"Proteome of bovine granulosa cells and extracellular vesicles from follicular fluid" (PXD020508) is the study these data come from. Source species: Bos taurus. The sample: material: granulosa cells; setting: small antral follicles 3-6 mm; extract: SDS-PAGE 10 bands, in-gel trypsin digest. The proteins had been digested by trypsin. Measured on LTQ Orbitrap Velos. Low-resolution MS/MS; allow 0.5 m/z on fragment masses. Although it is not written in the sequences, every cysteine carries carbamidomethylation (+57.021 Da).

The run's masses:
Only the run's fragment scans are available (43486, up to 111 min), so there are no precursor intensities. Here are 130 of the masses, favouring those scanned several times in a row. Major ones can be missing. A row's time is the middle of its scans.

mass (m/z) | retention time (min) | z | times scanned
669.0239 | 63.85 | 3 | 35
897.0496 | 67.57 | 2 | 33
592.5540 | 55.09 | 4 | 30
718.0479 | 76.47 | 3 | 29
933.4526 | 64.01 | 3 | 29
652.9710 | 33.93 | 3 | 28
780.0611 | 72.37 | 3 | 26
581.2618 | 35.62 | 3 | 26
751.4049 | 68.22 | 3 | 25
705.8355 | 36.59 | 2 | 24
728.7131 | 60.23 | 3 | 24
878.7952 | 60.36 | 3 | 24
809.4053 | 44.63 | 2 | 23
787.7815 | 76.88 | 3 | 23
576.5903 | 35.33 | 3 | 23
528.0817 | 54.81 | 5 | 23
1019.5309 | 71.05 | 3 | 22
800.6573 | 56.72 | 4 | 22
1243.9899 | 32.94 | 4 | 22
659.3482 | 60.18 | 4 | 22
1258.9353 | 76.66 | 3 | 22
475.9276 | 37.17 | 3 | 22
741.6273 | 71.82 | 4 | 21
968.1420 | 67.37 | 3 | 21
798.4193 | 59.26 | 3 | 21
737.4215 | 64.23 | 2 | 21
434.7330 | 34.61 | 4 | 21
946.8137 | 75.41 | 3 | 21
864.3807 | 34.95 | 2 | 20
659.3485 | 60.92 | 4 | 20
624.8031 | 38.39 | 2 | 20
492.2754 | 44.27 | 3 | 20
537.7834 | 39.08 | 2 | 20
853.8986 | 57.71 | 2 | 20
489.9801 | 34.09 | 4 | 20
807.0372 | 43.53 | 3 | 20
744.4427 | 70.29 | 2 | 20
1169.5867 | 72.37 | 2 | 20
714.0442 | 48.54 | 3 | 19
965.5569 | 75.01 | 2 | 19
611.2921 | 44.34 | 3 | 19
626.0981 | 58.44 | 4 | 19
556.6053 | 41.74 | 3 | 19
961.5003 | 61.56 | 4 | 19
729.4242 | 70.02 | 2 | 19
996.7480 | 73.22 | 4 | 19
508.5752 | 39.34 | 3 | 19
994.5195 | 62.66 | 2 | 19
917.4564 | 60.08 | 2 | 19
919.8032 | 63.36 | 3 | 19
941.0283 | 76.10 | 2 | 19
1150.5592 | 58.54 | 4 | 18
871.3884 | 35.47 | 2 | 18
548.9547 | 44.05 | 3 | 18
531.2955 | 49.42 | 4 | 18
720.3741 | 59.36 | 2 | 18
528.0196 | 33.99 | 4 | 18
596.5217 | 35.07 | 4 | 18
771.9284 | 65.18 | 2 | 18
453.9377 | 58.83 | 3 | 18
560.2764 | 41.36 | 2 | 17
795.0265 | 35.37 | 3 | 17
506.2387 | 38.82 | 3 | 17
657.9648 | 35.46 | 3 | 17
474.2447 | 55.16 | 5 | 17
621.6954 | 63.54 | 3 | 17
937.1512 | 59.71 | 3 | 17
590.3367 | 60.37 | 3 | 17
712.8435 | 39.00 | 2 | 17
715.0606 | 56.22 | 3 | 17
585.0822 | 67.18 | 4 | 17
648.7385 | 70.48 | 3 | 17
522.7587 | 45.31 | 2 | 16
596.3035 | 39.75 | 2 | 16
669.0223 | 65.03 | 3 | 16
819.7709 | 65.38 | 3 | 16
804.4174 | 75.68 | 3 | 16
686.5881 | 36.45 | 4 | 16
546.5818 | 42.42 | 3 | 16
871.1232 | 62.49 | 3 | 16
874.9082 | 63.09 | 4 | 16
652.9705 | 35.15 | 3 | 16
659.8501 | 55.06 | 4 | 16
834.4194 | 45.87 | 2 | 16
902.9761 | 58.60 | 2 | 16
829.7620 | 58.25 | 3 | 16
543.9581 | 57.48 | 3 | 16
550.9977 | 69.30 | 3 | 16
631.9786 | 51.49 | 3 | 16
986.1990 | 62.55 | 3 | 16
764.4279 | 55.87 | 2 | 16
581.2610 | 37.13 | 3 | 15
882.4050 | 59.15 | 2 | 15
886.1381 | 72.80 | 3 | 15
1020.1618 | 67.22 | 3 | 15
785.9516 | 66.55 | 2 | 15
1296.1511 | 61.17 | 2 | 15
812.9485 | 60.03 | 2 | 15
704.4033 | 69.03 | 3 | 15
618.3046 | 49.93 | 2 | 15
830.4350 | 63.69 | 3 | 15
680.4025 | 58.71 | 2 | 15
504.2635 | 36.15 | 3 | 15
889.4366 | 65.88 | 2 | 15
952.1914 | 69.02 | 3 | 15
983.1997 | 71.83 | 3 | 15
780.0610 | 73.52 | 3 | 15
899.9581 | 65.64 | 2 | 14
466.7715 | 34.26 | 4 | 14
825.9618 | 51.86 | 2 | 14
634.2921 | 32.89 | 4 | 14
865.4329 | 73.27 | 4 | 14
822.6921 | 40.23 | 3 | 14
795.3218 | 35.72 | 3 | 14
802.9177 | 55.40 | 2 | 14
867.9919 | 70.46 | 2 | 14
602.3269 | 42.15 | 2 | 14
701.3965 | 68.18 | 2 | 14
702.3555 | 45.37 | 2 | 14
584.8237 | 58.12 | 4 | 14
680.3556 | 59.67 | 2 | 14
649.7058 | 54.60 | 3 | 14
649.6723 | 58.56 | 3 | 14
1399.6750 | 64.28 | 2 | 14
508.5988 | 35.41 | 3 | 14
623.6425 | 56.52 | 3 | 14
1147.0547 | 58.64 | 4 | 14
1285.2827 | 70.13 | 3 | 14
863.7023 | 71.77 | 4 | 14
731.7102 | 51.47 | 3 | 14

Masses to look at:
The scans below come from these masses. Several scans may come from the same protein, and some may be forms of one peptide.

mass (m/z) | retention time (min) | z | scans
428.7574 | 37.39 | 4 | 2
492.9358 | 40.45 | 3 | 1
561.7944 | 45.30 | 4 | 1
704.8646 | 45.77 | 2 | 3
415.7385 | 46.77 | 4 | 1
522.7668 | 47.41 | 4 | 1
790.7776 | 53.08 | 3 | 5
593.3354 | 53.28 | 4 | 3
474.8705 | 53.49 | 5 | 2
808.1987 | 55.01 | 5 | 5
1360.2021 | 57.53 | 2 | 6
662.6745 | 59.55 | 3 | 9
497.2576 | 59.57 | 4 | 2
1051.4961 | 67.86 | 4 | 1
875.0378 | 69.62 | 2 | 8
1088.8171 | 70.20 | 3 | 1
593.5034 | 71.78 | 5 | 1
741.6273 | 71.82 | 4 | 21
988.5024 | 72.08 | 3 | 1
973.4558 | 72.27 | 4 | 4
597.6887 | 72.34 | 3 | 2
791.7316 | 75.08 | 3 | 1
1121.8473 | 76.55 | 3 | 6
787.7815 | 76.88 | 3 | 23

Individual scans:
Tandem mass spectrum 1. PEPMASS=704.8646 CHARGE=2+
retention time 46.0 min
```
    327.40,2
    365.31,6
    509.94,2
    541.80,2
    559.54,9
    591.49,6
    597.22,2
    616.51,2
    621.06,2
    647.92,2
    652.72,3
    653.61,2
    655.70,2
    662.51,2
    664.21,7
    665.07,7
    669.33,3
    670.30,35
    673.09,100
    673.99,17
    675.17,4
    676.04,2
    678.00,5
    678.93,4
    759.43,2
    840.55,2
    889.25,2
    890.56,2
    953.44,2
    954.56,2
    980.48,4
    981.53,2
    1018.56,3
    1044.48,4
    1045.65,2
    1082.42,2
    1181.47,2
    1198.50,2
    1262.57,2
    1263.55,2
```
Proposed peptides:
  NIVELM[+15.9949]RGDFAK, 0.90
Source protein: Fibrinogen alpha chain (FGA, P02672)
Fragment assignments: 365.31 y3+ | 591.49 y10++ | 1044.48 b9+ | 953.44 y8+ | 647.92 y11++ | 1082.42 y9+ | 840.55 y7+ | 1045.65 b9+ isotope | 1262.57 b11+ | 1263.55 b11+ isotope

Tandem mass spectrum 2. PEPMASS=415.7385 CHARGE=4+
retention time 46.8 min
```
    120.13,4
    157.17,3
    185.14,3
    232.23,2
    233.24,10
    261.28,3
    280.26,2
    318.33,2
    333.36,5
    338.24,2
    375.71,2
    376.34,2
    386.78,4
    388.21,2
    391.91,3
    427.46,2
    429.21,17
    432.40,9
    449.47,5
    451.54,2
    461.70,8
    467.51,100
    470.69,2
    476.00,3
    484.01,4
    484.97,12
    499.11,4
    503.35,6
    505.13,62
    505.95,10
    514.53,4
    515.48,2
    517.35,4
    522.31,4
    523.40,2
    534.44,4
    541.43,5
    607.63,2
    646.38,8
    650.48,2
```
Proposed peptides:
  FLDAGKKLHFAVASR, 0.99
Source protein: a variant or close relative of Protein disulfide-isomerase A3 (PDIA3, P38657)
Fragment assignments: 505.13 y14+++ | 429.21 y12+++ or b4-H2O+ | 233.24 a2+ | 432.40 y4+ | 503.35 y5+ | 333.36 y3+ | 157.17 y1-H2O+ | 261.28 b2+ | 607.63 y11++ | 650.48 y6+ | 376.34 b3+

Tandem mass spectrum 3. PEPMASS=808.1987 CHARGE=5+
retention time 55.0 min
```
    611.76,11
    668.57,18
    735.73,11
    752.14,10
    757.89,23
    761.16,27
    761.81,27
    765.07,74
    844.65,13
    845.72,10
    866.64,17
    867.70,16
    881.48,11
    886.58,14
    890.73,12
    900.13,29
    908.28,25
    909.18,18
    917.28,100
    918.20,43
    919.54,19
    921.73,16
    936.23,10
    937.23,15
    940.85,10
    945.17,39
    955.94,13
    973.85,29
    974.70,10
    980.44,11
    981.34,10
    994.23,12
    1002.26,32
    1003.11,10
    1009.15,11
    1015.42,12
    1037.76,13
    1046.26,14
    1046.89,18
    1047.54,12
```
Proposed peptides:
  FAHTNVESLVNKYDDDGEGITLFRPSHLTNKFEDK, 0.90
Source protein: Protein disulfide-isomerase A3 (PDIA3, P38657)
Fragment assignments: 917.28 y15++ | 1002.26 y17++ | 881.48 y7+

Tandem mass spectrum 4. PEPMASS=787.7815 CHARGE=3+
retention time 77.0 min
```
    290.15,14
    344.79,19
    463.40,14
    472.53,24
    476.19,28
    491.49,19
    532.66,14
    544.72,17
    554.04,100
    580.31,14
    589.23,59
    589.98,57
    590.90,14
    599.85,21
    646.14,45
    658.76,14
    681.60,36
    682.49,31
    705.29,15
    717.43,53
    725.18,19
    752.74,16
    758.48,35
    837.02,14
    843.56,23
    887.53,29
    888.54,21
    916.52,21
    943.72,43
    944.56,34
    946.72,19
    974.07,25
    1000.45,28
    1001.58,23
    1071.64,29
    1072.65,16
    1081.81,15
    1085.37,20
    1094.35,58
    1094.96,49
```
Proposed peptides:
  RPYTVAIAAYALALLGKLEGDR, 0.99
Source protein: Complement C3 (C3, Q2UVX4)
Fragment assignments: 554.04 b10++ | 589.23 y5+ | 1094.35 b21++ | 717.43 y6+ | 646.14 b12++ | 943.72 b18++ | 681.60 b13++ | 1071.64 y10+ | 887.53 y8+ | 476.19 y4+ | 1000.45 y9+ | 472.53 b9++ | 1085.37 b21-H2O++ | 344.79 b6++ | 1072.65 y10+ isotope | 290.15 y2+ | 580.31 b11-H2O++

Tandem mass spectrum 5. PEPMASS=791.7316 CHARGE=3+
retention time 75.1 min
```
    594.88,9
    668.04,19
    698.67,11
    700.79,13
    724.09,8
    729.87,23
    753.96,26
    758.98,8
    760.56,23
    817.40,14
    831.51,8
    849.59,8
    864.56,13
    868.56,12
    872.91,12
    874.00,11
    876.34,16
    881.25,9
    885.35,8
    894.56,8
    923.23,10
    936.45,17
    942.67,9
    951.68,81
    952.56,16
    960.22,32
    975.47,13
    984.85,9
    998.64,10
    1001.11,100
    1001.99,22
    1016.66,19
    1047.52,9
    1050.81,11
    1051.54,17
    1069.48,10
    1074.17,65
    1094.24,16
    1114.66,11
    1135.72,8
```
Proposed peptides:
  DASVVGFFKDLFSEAHSEFLK, 0.99
Source protein: Protein disulfide-isomerase A3 (PDIA3, P38657)
Fragment assignments: 1001.11 y17++ | 951.68 b9+ or y16++ | 760.56 y6+ | 668.04 y17+++ | 1094.24 y19++ | 876.34 b16++ | 698.67 b13-H2O++ | 1050.81 y18++ | 923.23 y15++ | 942.67 y8-H2O+ or y16-H2O++ | 1047.52 y9+ | 831.51 y7+ | 849.59 y14++

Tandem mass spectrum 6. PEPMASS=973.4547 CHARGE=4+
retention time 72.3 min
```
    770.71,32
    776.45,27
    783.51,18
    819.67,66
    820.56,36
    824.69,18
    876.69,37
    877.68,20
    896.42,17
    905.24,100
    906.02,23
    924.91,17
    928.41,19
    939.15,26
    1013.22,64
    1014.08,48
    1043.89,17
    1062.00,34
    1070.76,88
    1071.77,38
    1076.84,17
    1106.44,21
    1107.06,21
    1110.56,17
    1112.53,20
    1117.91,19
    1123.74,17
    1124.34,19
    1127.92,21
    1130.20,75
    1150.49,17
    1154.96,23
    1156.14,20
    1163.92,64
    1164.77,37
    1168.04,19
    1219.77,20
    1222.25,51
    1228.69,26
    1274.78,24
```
Proposed peptides:
  DLYLASVFHATAFEWDTDGNPFDQDIYGREELR, 0.90
Source protein: Serpin H1 (SERPINH1, Q2KJH6)
Fragment assignments: 1070.76 y18++ or b19++ | 1163.92 y19++ | 1013.22 y17++ | 876.69 b15++ or y14++ | 1127.92 b20++ | 783.51 b14++ | 1150.49 y9+

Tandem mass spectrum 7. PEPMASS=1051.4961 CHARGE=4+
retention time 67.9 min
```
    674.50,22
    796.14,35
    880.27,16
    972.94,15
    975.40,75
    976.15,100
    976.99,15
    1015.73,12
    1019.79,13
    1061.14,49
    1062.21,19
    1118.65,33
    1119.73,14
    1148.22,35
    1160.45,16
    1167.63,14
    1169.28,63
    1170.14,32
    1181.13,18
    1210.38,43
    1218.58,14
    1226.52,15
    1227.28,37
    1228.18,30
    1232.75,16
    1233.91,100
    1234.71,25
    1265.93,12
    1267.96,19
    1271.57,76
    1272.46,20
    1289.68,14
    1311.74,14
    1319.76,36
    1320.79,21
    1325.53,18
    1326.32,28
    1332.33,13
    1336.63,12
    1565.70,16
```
Proposed peptides:
  DLYLASVFHATAFEWDTDGNPFDQDIYGREELRSPK, 0.99
Source protein: Serpin H1 (SERPINH1, Q2KJH6)
Fragment assignments: 1233.91 y32+++ | 1271.57 y33+++ or b12-H2O+ | 1169.28 y20++ | 1061.14 y18++ | 1210.38 y31+++ | 1319.76 y22++ | 1148.22 y29+++ | 796.14 y13++ | 1118.65 y19++ | 674.50 y11++ | 1181.13 y30+++ | 880.27 y22+++ | 1565.70 b14+ | 1226.52 y21++ | 1218.58 b11+ | 1289.68 b12+

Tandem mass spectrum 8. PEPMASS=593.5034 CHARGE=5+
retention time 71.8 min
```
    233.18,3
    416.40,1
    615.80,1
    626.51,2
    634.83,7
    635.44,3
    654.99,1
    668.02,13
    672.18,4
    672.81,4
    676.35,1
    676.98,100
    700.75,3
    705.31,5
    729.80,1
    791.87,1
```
Proposed peptides:
  FISDKDASVVGFFKDLFSEAHSEFLK, 0.90
Source protein: Protein disulfide-isomerase A3 (PDIA3, P38657)
Fragment assignments: 668.02 y17+++ | 634.83 y16+++ | 700.75 y18+++ | 233.18 a2+

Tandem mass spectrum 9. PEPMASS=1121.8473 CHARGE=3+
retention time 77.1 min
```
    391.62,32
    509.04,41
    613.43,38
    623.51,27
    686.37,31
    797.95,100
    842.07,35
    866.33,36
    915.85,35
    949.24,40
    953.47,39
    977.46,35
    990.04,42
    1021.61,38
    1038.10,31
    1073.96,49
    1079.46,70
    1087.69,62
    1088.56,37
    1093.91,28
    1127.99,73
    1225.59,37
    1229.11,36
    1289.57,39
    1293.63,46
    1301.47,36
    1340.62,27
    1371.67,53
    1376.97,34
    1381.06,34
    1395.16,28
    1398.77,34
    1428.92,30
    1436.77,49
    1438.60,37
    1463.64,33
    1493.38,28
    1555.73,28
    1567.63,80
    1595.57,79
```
Proposed peptides:
  DLYLASVFHATAFEWDTDGNPFDQDIYGR, 0.90
Source protein: Serpin H1 (SERPINH1, Q2KJH6)
Fragment assignments: 1595.57 b28++ | 1127.99 b20++ | 1436.77 b13+ | 1073.96 y18++ | 1289.57 b12+ | 1301.47 y22++ | 866.33 y7+ | 1038.10 y17++ | 1428.92 b25++ | 623.51 y5+

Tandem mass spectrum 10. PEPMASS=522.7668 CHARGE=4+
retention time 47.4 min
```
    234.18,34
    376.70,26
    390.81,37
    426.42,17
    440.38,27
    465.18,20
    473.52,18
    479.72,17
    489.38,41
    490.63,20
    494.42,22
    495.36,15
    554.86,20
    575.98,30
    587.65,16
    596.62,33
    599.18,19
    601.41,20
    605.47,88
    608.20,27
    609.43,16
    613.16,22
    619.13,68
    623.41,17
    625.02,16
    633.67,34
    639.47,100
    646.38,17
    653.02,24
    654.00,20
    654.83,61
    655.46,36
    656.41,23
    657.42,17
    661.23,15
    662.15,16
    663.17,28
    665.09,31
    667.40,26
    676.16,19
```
Proposed peptides:
  TANKDHLVTAYNHLFESK, 0.99
Source protein: Peptidyl-prolyl cis-trans isomerase FKBP3 (FKBP3, P26884)
Fragment assignments: 639.47 y16+++ | 605.47 y10++ | 619.13 b16+++ | 654.83 y11++ | 489.38 b13+++ | 390.81 b7++ | 234.18 y2+ | 665.09 b12++ | 575.98 b15+++ | 608.20 b11++ | 440.38 b8++ | 667.40 b6+ | 554.86 y9++ | 623.41 y5+

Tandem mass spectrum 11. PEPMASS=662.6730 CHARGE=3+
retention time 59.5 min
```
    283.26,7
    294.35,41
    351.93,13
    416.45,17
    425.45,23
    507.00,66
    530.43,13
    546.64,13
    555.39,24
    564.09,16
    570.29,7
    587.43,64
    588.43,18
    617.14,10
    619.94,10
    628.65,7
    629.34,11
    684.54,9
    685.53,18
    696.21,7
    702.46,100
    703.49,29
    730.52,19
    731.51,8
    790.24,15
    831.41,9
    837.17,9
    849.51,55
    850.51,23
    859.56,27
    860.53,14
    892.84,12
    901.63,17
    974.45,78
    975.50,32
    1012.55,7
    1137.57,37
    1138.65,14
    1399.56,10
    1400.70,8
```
Proposed peptides:
  ALERFLEDYFDGNLKR, 0.99
Source protein: Protein disulfide-isomerase A3 (PDIA3, P38657)
Fragment assignments: 702.46 y6+ | 974.45 b8+ | 507.00 y8++ | 587.43 y5+ | 849.51 y7+ | 294.35 y5++ | 1137.57 b9+ | 975.50 b8+ isotope | 703.49 y6+ isotope | 859.56 b7+ | 555.39 y9-H2O++ | 850.51 y7+ isotope | 425.45 y7++ | 730.52 b6+ | 588.43 y5+ isotope | 685.53 y11++ | 416.45 y3+ | 901.63 y14++ | 1138.65 b9+ isotope | 860.53 b7+ isotope | 530.43 y4+ | 351.93 y6++ | 619.94 y10-H2O++ | 837.17 y13++ | 684.54 y6-H2O+ | 731.51 b6+ isotope | 628.65 y10++ | 1012.55 y8+ | 570.29 y5-NH3+

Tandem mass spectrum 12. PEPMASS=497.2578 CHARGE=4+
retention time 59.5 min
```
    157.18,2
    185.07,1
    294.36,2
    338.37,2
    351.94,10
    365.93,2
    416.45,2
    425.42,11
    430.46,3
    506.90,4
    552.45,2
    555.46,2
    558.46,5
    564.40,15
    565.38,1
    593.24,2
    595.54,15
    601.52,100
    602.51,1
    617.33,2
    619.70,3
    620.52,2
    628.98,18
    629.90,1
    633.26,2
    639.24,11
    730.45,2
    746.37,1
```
The same neutral mass as scan 11, at another charge and at about the same time. The peaks in common include that scan's b6+, y3+, y5++, y6++, y7++, y8++ and y10++.
Proposed peptides:
  ALERFLEDYFDGNLKR, 0.99
Source protein: Protein disulfide-isomerase A3 (PDIA3, P38657)
Fragment assignments: 601.52 y14+++ | 628.98 y10++ | 564.40 y9++ | 595.54 y14-H2O+++ | 425.42 y7++ | 639.24 y15+++ | 351.94 y6++ | 558.46 y13+++ | 506.90 y8++ | 619.70 y10-H2O++ | 430.46 b7++ | 730.45 b6+ | 294.36 y5++ | 416.45 y3+ | 365.93 b6++

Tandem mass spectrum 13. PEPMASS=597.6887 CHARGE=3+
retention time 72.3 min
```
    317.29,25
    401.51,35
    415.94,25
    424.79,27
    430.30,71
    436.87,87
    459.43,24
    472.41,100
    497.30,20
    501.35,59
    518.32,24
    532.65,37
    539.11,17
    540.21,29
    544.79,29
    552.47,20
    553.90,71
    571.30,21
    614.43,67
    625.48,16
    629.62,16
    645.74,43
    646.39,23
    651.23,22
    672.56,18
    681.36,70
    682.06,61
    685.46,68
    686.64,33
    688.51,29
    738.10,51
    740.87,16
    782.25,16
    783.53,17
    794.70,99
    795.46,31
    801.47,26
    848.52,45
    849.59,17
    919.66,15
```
Against scan 4, this peptide measures about 570.28 Da lighter. The peaks in common include scan 4's b9++, b10++, b12++ and b13++. Moved by the same mass: that scan's y8+ to 317.29 (y3+ here), y9+ to 430.30 (y4+ here), y10+ to 501.35 (y5+ here).
Proposed peptides:
  RPYTVAIAAYALALLGK, 0.99
Source protein: Complement C3 (C3, Q2UVX4)
Fragment assignments: 472.41 b9++ | 794.70 b15++ | 436.87 b8++ | 430.30 y4+ | 553.90 b10++ | 681.36 b13++ | 685.46 y7+ | 614.43 y6+ | 501.35 y5+ | 738.10 b14++ | 848.52 y8+ | 645.74 b12++ | 401.51 b7++ | 686.64 y7+ isotope | 544.79 b10-H2O++ | 424.79 y8++ | 801.47 b7+ | 317.29 y3+ | 518.32 b4+ | 552.47 y11++ | 672.56 b13-H2O++ | 783.53 b7-H2O+ | 849.59 y8+ isotope | 919.66 y9+

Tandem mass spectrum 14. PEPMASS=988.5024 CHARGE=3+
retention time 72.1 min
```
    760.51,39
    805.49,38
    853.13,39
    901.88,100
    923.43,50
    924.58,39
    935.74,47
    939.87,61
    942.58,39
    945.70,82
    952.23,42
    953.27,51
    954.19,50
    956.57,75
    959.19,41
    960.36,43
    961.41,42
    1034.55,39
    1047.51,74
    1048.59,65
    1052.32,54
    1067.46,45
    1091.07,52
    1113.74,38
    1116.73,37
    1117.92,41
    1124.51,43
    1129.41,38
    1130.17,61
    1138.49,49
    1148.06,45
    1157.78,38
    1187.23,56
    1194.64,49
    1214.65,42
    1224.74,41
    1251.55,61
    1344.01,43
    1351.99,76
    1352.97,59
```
Against scan 5, the neutral mass is about 590.31 Da heavier. The peaks in common include that scan's y6+, y9+ and y15++.
Proposed peptides:
  FISDKDASVVGFFKDLFSEAHSEFLK, 0.90
Source protein: Protein disulfide-isomerase A3 (PDIA3, P38657)
Fragment assignments: 1047.51 y9+ | 1251.55 y22++ | 1187.23 y21++ | 923.43 y15++ | 1194.64 y10+ | 960.36 y8+ | 1214.65 b22++ | 959.19 b17++ | 760.51 y6+

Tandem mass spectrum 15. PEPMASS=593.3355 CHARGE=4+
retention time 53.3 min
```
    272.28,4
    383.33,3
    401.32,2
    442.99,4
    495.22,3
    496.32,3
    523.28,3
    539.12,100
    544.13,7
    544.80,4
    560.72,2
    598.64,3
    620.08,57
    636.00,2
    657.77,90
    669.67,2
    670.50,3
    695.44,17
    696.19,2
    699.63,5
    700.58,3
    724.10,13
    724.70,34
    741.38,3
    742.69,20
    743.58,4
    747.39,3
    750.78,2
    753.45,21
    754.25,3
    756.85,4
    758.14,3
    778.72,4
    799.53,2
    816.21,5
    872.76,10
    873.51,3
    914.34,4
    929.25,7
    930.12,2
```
Proposed peptides:
  LSSLIIIM[+15.9949]PHHVEPLERLEK, 0.90
Source protein: Serpin H1 (SERPINH1, Q2KJH6)
Fragment assignments: 657.77 y16+++ | 620.08 y15+++ | 753.45 y19+++ | 742.69 y12++ | 695.44 y17+++ | 724.10 y18+++ | 872.76 y14++ | 929.25 y15++ | 816.21 y13++ | 401.32 b4+

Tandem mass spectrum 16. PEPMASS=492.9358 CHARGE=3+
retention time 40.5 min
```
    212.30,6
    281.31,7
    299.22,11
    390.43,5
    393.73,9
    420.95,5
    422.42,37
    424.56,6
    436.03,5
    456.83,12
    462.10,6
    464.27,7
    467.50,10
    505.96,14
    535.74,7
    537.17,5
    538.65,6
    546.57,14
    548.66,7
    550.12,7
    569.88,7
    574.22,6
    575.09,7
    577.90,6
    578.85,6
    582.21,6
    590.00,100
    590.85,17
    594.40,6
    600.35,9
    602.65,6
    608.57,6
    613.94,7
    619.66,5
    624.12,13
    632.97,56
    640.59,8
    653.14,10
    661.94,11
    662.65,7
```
Proposed peptides:
  GPGSPAPPARDSIVR, 0.90
Source protein: Monofunctional C1-tetrahydrofolate synthase, mitochondrial (MTHFD1L, Q0VCR7)
Fragment assignments: 590.00 y11++ | 632.97 y12++ | 505.96 y9++ | 299.22 b4+ | 661.94 y13++ | 653.14 y13-H2O++ | 393.73 y11+++

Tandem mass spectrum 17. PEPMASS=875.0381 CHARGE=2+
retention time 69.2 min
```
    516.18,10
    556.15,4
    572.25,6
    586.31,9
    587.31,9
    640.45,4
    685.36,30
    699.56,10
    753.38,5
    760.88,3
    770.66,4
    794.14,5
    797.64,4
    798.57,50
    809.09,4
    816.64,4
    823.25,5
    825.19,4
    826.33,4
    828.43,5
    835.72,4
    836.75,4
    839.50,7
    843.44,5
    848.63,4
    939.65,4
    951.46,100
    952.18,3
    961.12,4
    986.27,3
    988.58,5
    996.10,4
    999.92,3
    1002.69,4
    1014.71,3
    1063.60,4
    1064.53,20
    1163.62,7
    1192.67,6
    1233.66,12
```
Proposed peptides:
  LLVFLVIPPAVAPGTNK, 0.90
Source protein: Chitinase domain-containing protein 1 (CHID1, Q5EAB4)
Fragment assignments: 951.46 y10+ | 798.57 b7+ | 685.36 b6+ | 1064.53 y11+ | 1233.66 b12+ | 516.18 y5+ | 587.31 y6+ | 586.31 b5+ | 1163.62 y12+ | 1063.60 b10+

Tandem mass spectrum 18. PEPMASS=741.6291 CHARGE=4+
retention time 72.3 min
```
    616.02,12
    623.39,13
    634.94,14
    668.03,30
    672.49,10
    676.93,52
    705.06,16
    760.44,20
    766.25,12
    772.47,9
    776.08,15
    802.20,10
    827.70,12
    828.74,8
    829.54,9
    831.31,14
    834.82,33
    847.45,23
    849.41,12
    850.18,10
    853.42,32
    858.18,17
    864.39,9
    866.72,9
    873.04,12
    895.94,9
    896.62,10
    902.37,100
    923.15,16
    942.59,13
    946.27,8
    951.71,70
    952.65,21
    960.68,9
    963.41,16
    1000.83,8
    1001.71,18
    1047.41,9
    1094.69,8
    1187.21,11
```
The same neutral mass as scan 14, at another charge and at about the same time. Shared peaks include scan 14's y6+, y9+, y15++ and y21++.
Proposed peptides:
  FISDKDASVVGFFKDLFSEAHSEFLK, 0.99
Source protein: Protein disulfide-isomerase A3 (PDIA3, P38657)
Fragment assignments: 902.37 b24+++ | 951.71 y16++ | 834.82 y22+++ | 853.42 b23+++ | 668.03 y17+++ | 760.44 y6+ | 923.15 y15++ | 963.41 b9+ | 776.08 y13++ | 634.94 y16+++ | 831.31 y7+ | 623.39 y5+ | 849.41 y14++ | 873.04 y23+++ | 1187.21 y21++ | 1047.41 y9+ | 864.39 b8+

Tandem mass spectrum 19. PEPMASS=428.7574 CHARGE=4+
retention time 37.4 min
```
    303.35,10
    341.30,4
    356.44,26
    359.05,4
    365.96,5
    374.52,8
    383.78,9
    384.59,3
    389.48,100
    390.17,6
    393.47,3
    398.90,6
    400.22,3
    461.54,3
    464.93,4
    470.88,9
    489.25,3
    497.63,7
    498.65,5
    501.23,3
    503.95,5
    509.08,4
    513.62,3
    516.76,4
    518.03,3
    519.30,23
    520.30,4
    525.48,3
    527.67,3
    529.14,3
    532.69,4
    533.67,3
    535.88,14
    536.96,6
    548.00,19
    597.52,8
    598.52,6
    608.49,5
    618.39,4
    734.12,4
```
Proposed peptides:
  IRVKPDKTGVVTDGVK, 0.90
Source protein: Electron transfer flavoprotein subunit beta (ETFB, Q2TBV3)
Fragment assignments: 519.30 y5+ | 548.00 b10++ | 303.35 y3+ | 470.88 b13+++ | 597.52 b11++ | 608.49 y12++ | 618.39 y6+ | 520.30 y5+ isotope | 341.30 a3+

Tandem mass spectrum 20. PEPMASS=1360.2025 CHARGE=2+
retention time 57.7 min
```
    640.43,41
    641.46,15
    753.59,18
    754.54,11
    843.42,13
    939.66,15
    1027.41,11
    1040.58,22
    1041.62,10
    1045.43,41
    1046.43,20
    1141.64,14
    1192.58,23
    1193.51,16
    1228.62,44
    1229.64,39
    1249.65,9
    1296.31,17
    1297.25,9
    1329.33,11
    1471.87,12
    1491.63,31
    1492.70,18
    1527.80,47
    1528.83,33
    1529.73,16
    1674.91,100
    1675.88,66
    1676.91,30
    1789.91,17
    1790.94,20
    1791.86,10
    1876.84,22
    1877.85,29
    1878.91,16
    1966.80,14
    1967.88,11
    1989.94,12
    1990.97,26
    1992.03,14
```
Proposed peptides:
  KTFSHELSDFGLESTTGEIPVVAVR, 0.99
Source protein: Protein disulfide-isomerase A3 (PDIA3, P38657)
Fragment assignments: 1674.91 y16+ | 1675.88 y16+ isotope | 1527.80 y15+ | 1228.62 y12+ | 1045.43 b9+ | 640.43 y6+ | 1229.64 y12+ isotope | 1528.83 y15+ isotope | 1491.63 b13+ | 1877.85 y18+ isotope | 1192.58 b10+ | 1876.84 y18+ | 1040.58 y10+ | 1790.94 y17+ isotope | 1046.43 b9+ isotope | 1492.70 b13+ isotope | 753.59 y7+ | 1296.31 y24++ | 1789.91 y17+ | 1193.51 b10+ isotope | 939.66 y9+ | 641.46 y6+ isotope | 1141.64 y11+ | 1966.80 b18+ | 843.42 b7+ | 1989.94 y19+ | 754.54 y7+ isotope | 1027.41 b9-H2O+ | 1967.88 b18+ isotope | 1041.62 y10+ isotope | 1249.65 b11+

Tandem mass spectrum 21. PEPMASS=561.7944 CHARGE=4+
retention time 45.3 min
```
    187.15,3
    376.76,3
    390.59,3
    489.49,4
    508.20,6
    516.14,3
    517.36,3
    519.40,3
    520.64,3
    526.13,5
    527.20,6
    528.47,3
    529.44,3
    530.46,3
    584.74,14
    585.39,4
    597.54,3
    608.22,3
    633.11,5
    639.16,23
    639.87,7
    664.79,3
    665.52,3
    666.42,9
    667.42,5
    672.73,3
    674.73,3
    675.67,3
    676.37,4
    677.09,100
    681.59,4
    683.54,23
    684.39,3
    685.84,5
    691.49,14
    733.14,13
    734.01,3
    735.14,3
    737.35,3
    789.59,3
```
Against scan 10, the neutral mass is about 156.11 Da heavier. Shifted by that mass, divided by the ion's charge: that scan's y9++ to 633.11 (y10++ here), y10++ to 683.54 (y11++ here), y11++ to 733.14 (y12++ here), y16+++ to 691.49 (y17+++ here).
Proposed peptides:
  TANKDHLVTAYNHLFESKR, 0.99
Source protein: Peptidyl-prolyl cis-trans isomerase FKBP3 (FKBP3, P26884)
Fragment assignments: 683.54 y11++ | 691.49 y17+++ | 733.14 y12++ | 666.42 y5+ | 633.11 y10++ | 597.54 y9++ | 530.46 b5+ | 789.59 y13++ | 519.40 y4+

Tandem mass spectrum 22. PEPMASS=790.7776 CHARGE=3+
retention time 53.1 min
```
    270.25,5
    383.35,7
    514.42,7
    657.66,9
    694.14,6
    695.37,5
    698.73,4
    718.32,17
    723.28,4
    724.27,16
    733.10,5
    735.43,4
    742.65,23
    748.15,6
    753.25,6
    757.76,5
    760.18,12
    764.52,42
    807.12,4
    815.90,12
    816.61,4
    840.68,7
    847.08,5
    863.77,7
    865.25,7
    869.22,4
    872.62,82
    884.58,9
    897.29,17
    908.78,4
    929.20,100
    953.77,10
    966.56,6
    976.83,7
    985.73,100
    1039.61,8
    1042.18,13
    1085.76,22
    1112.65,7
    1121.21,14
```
Same neutral mass as scan 15, at another charge and at about the same time. Shared peaks include that scan's y12++, y13++, y14++, y15++, y16+++, y18+++ and y19+++.
Proposed peptides:
  LSSLIIIM[+15.9949]PHHVEPLERLEK, 0.99
Source protein: Serpin H1 (SERPINH1, Q2KJH6)
Fragment assignments: 929.20 y15++ | 985.73 y16++ | 872.62 y14++ | 742.65 y12++ | 1085.76 y18++ | 718.32 y18-H2O+++ | 724.27 y18+++ | 1042.18 y17++ | 815.90 y13++ | 884.58 y7+ | 657.66 y16+++ | 514.42 b5+ | 383.35 b4-H2O+ | 694.14 y11++ | 753.25 y19+++ | 966.56 b9-H2O+ | 270.25 b3-H2O+ | 807.12 y13-H2O++

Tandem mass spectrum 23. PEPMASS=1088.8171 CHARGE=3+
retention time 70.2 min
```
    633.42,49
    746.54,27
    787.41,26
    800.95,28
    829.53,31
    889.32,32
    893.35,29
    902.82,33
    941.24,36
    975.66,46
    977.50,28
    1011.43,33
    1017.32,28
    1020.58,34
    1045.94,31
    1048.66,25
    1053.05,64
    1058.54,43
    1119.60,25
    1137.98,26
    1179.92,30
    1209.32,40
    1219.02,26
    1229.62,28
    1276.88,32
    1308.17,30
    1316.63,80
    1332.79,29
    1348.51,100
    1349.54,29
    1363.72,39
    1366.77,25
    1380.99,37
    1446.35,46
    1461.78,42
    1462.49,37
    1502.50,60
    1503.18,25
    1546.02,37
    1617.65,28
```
Proposed peptides:
  LRFEDWTYEDFDSVLDNEDEIEELSR, 0.90
Source protein: Chitinase domain-containing protein 1 (CHID1, Q5EAB4)
Fragment assignments: 1348.51 y11+ | 1316.63 b21++ | 1502.50 b24++ or b11+ | 633.42 y5+ | 1461.78 y12+ | 1209.32 y20++ | 1546.02 b25++ | 1380.99 b22++ | 902.82 b14++ | 1349.54 y11+ isotope | 893.35 b14-H2O++ | 1617.65 b12+ | 746.54 y6+ | 1137.98 b18++ | 1119.60 y9+

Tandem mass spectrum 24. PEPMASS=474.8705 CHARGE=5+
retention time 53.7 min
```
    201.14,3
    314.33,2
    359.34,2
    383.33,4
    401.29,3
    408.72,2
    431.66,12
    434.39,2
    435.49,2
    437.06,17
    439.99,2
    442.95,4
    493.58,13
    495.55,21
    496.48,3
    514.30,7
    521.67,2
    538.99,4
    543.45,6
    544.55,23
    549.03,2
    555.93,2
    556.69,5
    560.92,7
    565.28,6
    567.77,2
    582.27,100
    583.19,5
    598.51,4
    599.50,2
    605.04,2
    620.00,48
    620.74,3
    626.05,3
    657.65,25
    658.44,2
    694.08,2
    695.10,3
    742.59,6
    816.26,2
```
Same neutral mass as scan 15, in a different charge state and at about the same time. Shared peaks include that scan's b4+, y12++, y15+++ and y16+++.
Proposed peptides:
  LSSLIIIM[+15.9949]PHHVEPLERLEK, 0.99
Source protein: Serpin H1 (SERPINH1, Q2KJH6)
Fragment assignments: 582.27 y14+++ | 620.00 y15+++ | 657.65 y16+++ | 544.55 y13+++ | 495.55 y12+++ | 514.30 b5+ | 742.59 y12++ | 442.95 y7++ | 383.33 b4-H2O+ | 401.29 b4+ | 201.14 b2+

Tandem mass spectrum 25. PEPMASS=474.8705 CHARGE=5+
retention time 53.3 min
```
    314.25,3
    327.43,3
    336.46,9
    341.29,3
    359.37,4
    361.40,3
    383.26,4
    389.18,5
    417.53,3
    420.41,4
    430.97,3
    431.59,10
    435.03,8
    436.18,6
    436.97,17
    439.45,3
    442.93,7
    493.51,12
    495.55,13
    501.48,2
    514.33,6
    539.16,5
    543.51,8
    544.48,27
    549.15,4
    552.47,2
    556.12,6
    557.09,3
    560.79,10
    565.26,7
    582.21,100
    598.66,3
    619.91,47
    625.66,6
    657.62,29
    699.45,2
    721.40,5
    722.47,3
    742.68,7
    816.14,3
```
Same precursor as scan 24 and at about the same time. Shared peaks include scan 24's b5+, y12+++, y13+++, y14+++, y15+++ and y16+++.
Proposed peptides:
  LSSLIIIM[+15.9949]PHHVEPLERLEK, 0.98
Source protein: Serpin H1 (SERPINH1, Q2KJH6)
Fragment assignments: 582.21 y14+++ | 619.91 y15+++ | 657.62 y16+++ | 544.48 y13+++ | 495.55 y12+++ | 514.33 b5+ | 389.18 y3+ | 383.26 b4-H2O+ | 816.14 y13++

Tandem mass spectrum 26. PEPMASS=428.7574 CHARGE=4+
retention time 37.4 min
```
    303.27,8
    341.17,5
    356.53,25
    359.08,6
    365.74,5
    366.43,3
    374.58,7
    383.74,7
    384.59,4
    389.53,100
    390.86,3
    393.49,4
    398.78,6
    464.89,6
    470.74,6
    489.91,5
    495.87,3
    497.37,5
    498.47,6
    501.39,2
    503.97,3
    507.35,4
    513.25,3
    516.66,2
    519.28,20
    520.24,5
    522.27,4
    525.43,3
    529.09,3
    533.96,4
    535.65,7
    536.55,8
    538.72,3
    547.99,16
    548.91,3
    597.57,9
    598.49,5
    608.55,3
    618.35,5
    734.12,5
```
The same precursor as scan 19 and at about the same time. Recurring here: scan 19's b10++, b11++, y3+, y5+ and y6+.
Proposed peptides:
  IRVKPDKTGVVTDGVK, 0.99
Source protein: Electron transfer flavoprotein subunit beta (ETFB, Q2TBV3)
Fragment assignments: 519.28 y5+ | 547.99 b10++ | 597.57 b11++ | 303.27 y3+ | 618.35 y6+ | 520.24 y5+ isotope | 497.37 b4+

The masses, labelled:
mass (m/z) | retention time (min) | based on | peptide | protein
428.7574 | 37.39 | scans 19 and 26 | IRVKPDKTGVVTDGVK | ETFB
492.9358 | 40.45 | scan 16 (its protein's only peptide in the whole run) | GPGSPAPPARDSIVR | MTHFD1L (rests on one peptide)
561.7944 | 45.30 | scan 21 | TANKDHLVTAYNHLFESKR | FKBP3
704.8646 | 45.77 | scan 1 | NIVELM[+15.9949]RGDFAK | FGA
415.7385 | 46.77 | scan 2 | FLDAGKKLHFAVASR | a variant or close relative of PDIA3
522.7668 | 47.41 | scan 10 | TANKDHLVTAYNHLFESK | FKBP3
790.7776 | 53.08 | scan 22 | LSSLIIIM[+15.9949]PHHVEPLERLEK | SERPINH1
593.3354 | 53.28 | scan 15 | LSSLIIIM[+15.9949]PHHVEPLERLEK | SERPINH1
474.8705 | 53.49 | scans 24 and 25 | LSSLIIIM[+15.9949]PHHVEPLERLEK | SERPINH1
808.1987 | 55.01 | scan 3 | FAHTNVESLVNKYDDDGEGITLFRPSHLTNKFEDK | PDIA3
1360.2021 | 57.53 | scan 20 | KTFSHELSDFGLESTTGEIPVVAVR | PDIA3
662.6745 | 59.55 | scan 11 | ALERFLEDYFDGNLKR | PDIA3
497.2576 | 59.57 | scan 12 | ALERFLEDYFDGNLKR | PDIA3
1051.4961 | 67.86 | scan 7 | DLYLASVFHATAFEWDTDGNPFDQDIYGREELRSPK | SERPINH1
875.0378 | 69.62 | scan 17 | LLVFLVIPPAVAPGTNK | CHID1
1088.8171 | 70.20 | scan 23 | LRFEDWTYEDFDSVLDNEDEIEELSR | CHID1
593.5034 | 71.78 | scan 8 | FISDKDASVVGFFKDLFSEAHSEFLK | PDIA3
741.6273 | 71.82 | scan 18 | FISDKDASVVGFFKDLFSEAHSEFLK | PDIA3
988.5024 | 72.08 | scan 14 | FISDKDASVVGFFKDLFSEAHSEFLK | PDIA3
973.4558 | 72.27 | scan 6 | DLYLASVFHATAFEWDTDGNPFDQDIYGREELR | SERPINH1
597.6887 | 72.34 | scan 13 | RPYTVAIAAYALALLGK | C3
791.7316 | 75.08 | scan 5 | DASVVGFFKDLFSEAHSEFLK | PDIA3
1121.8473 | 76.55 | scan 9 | DLYLASVFHATAFEWDTDGNPFDQDIYGR | SERPINH1
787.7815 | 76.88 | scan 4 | RPYTVAIAAYALALLGKLEGDR | C3

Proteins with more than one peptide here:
- Scans 2, 3, 5, 8, 11, 12, 14, 18 and 20: 6 peptides of Protein disulfide-isomerase A3 (PDIA3, P38657) or of its close relatives.
- Scans 4 and 13: 2 peptides of Complement C3 (C3, Q2UVX4). These scans cover residues 1184-1205 of its 1661 residues.
- Scans 6, 7, 9, 15, 22, 24 and 25: 4 peptides of Serpin H1 (SERPINH1, Q2KJH6). These scans cover residues 264-283 and 345-380 of its 418 residues.
- Scans 10 and 21: 2 peptides of Peptidyl-prolyl cis-trans isomerase FKBP3 (FKBP3, P26884). These scans cover residues 53-71 of its 224 residues.
- Scans 17 and 23: 2 peptides of Chitinase domain-containing protein 1 (CHID1, Q5EAB4). These scans cover residues 150-175 and 221-237 of its 393 residues.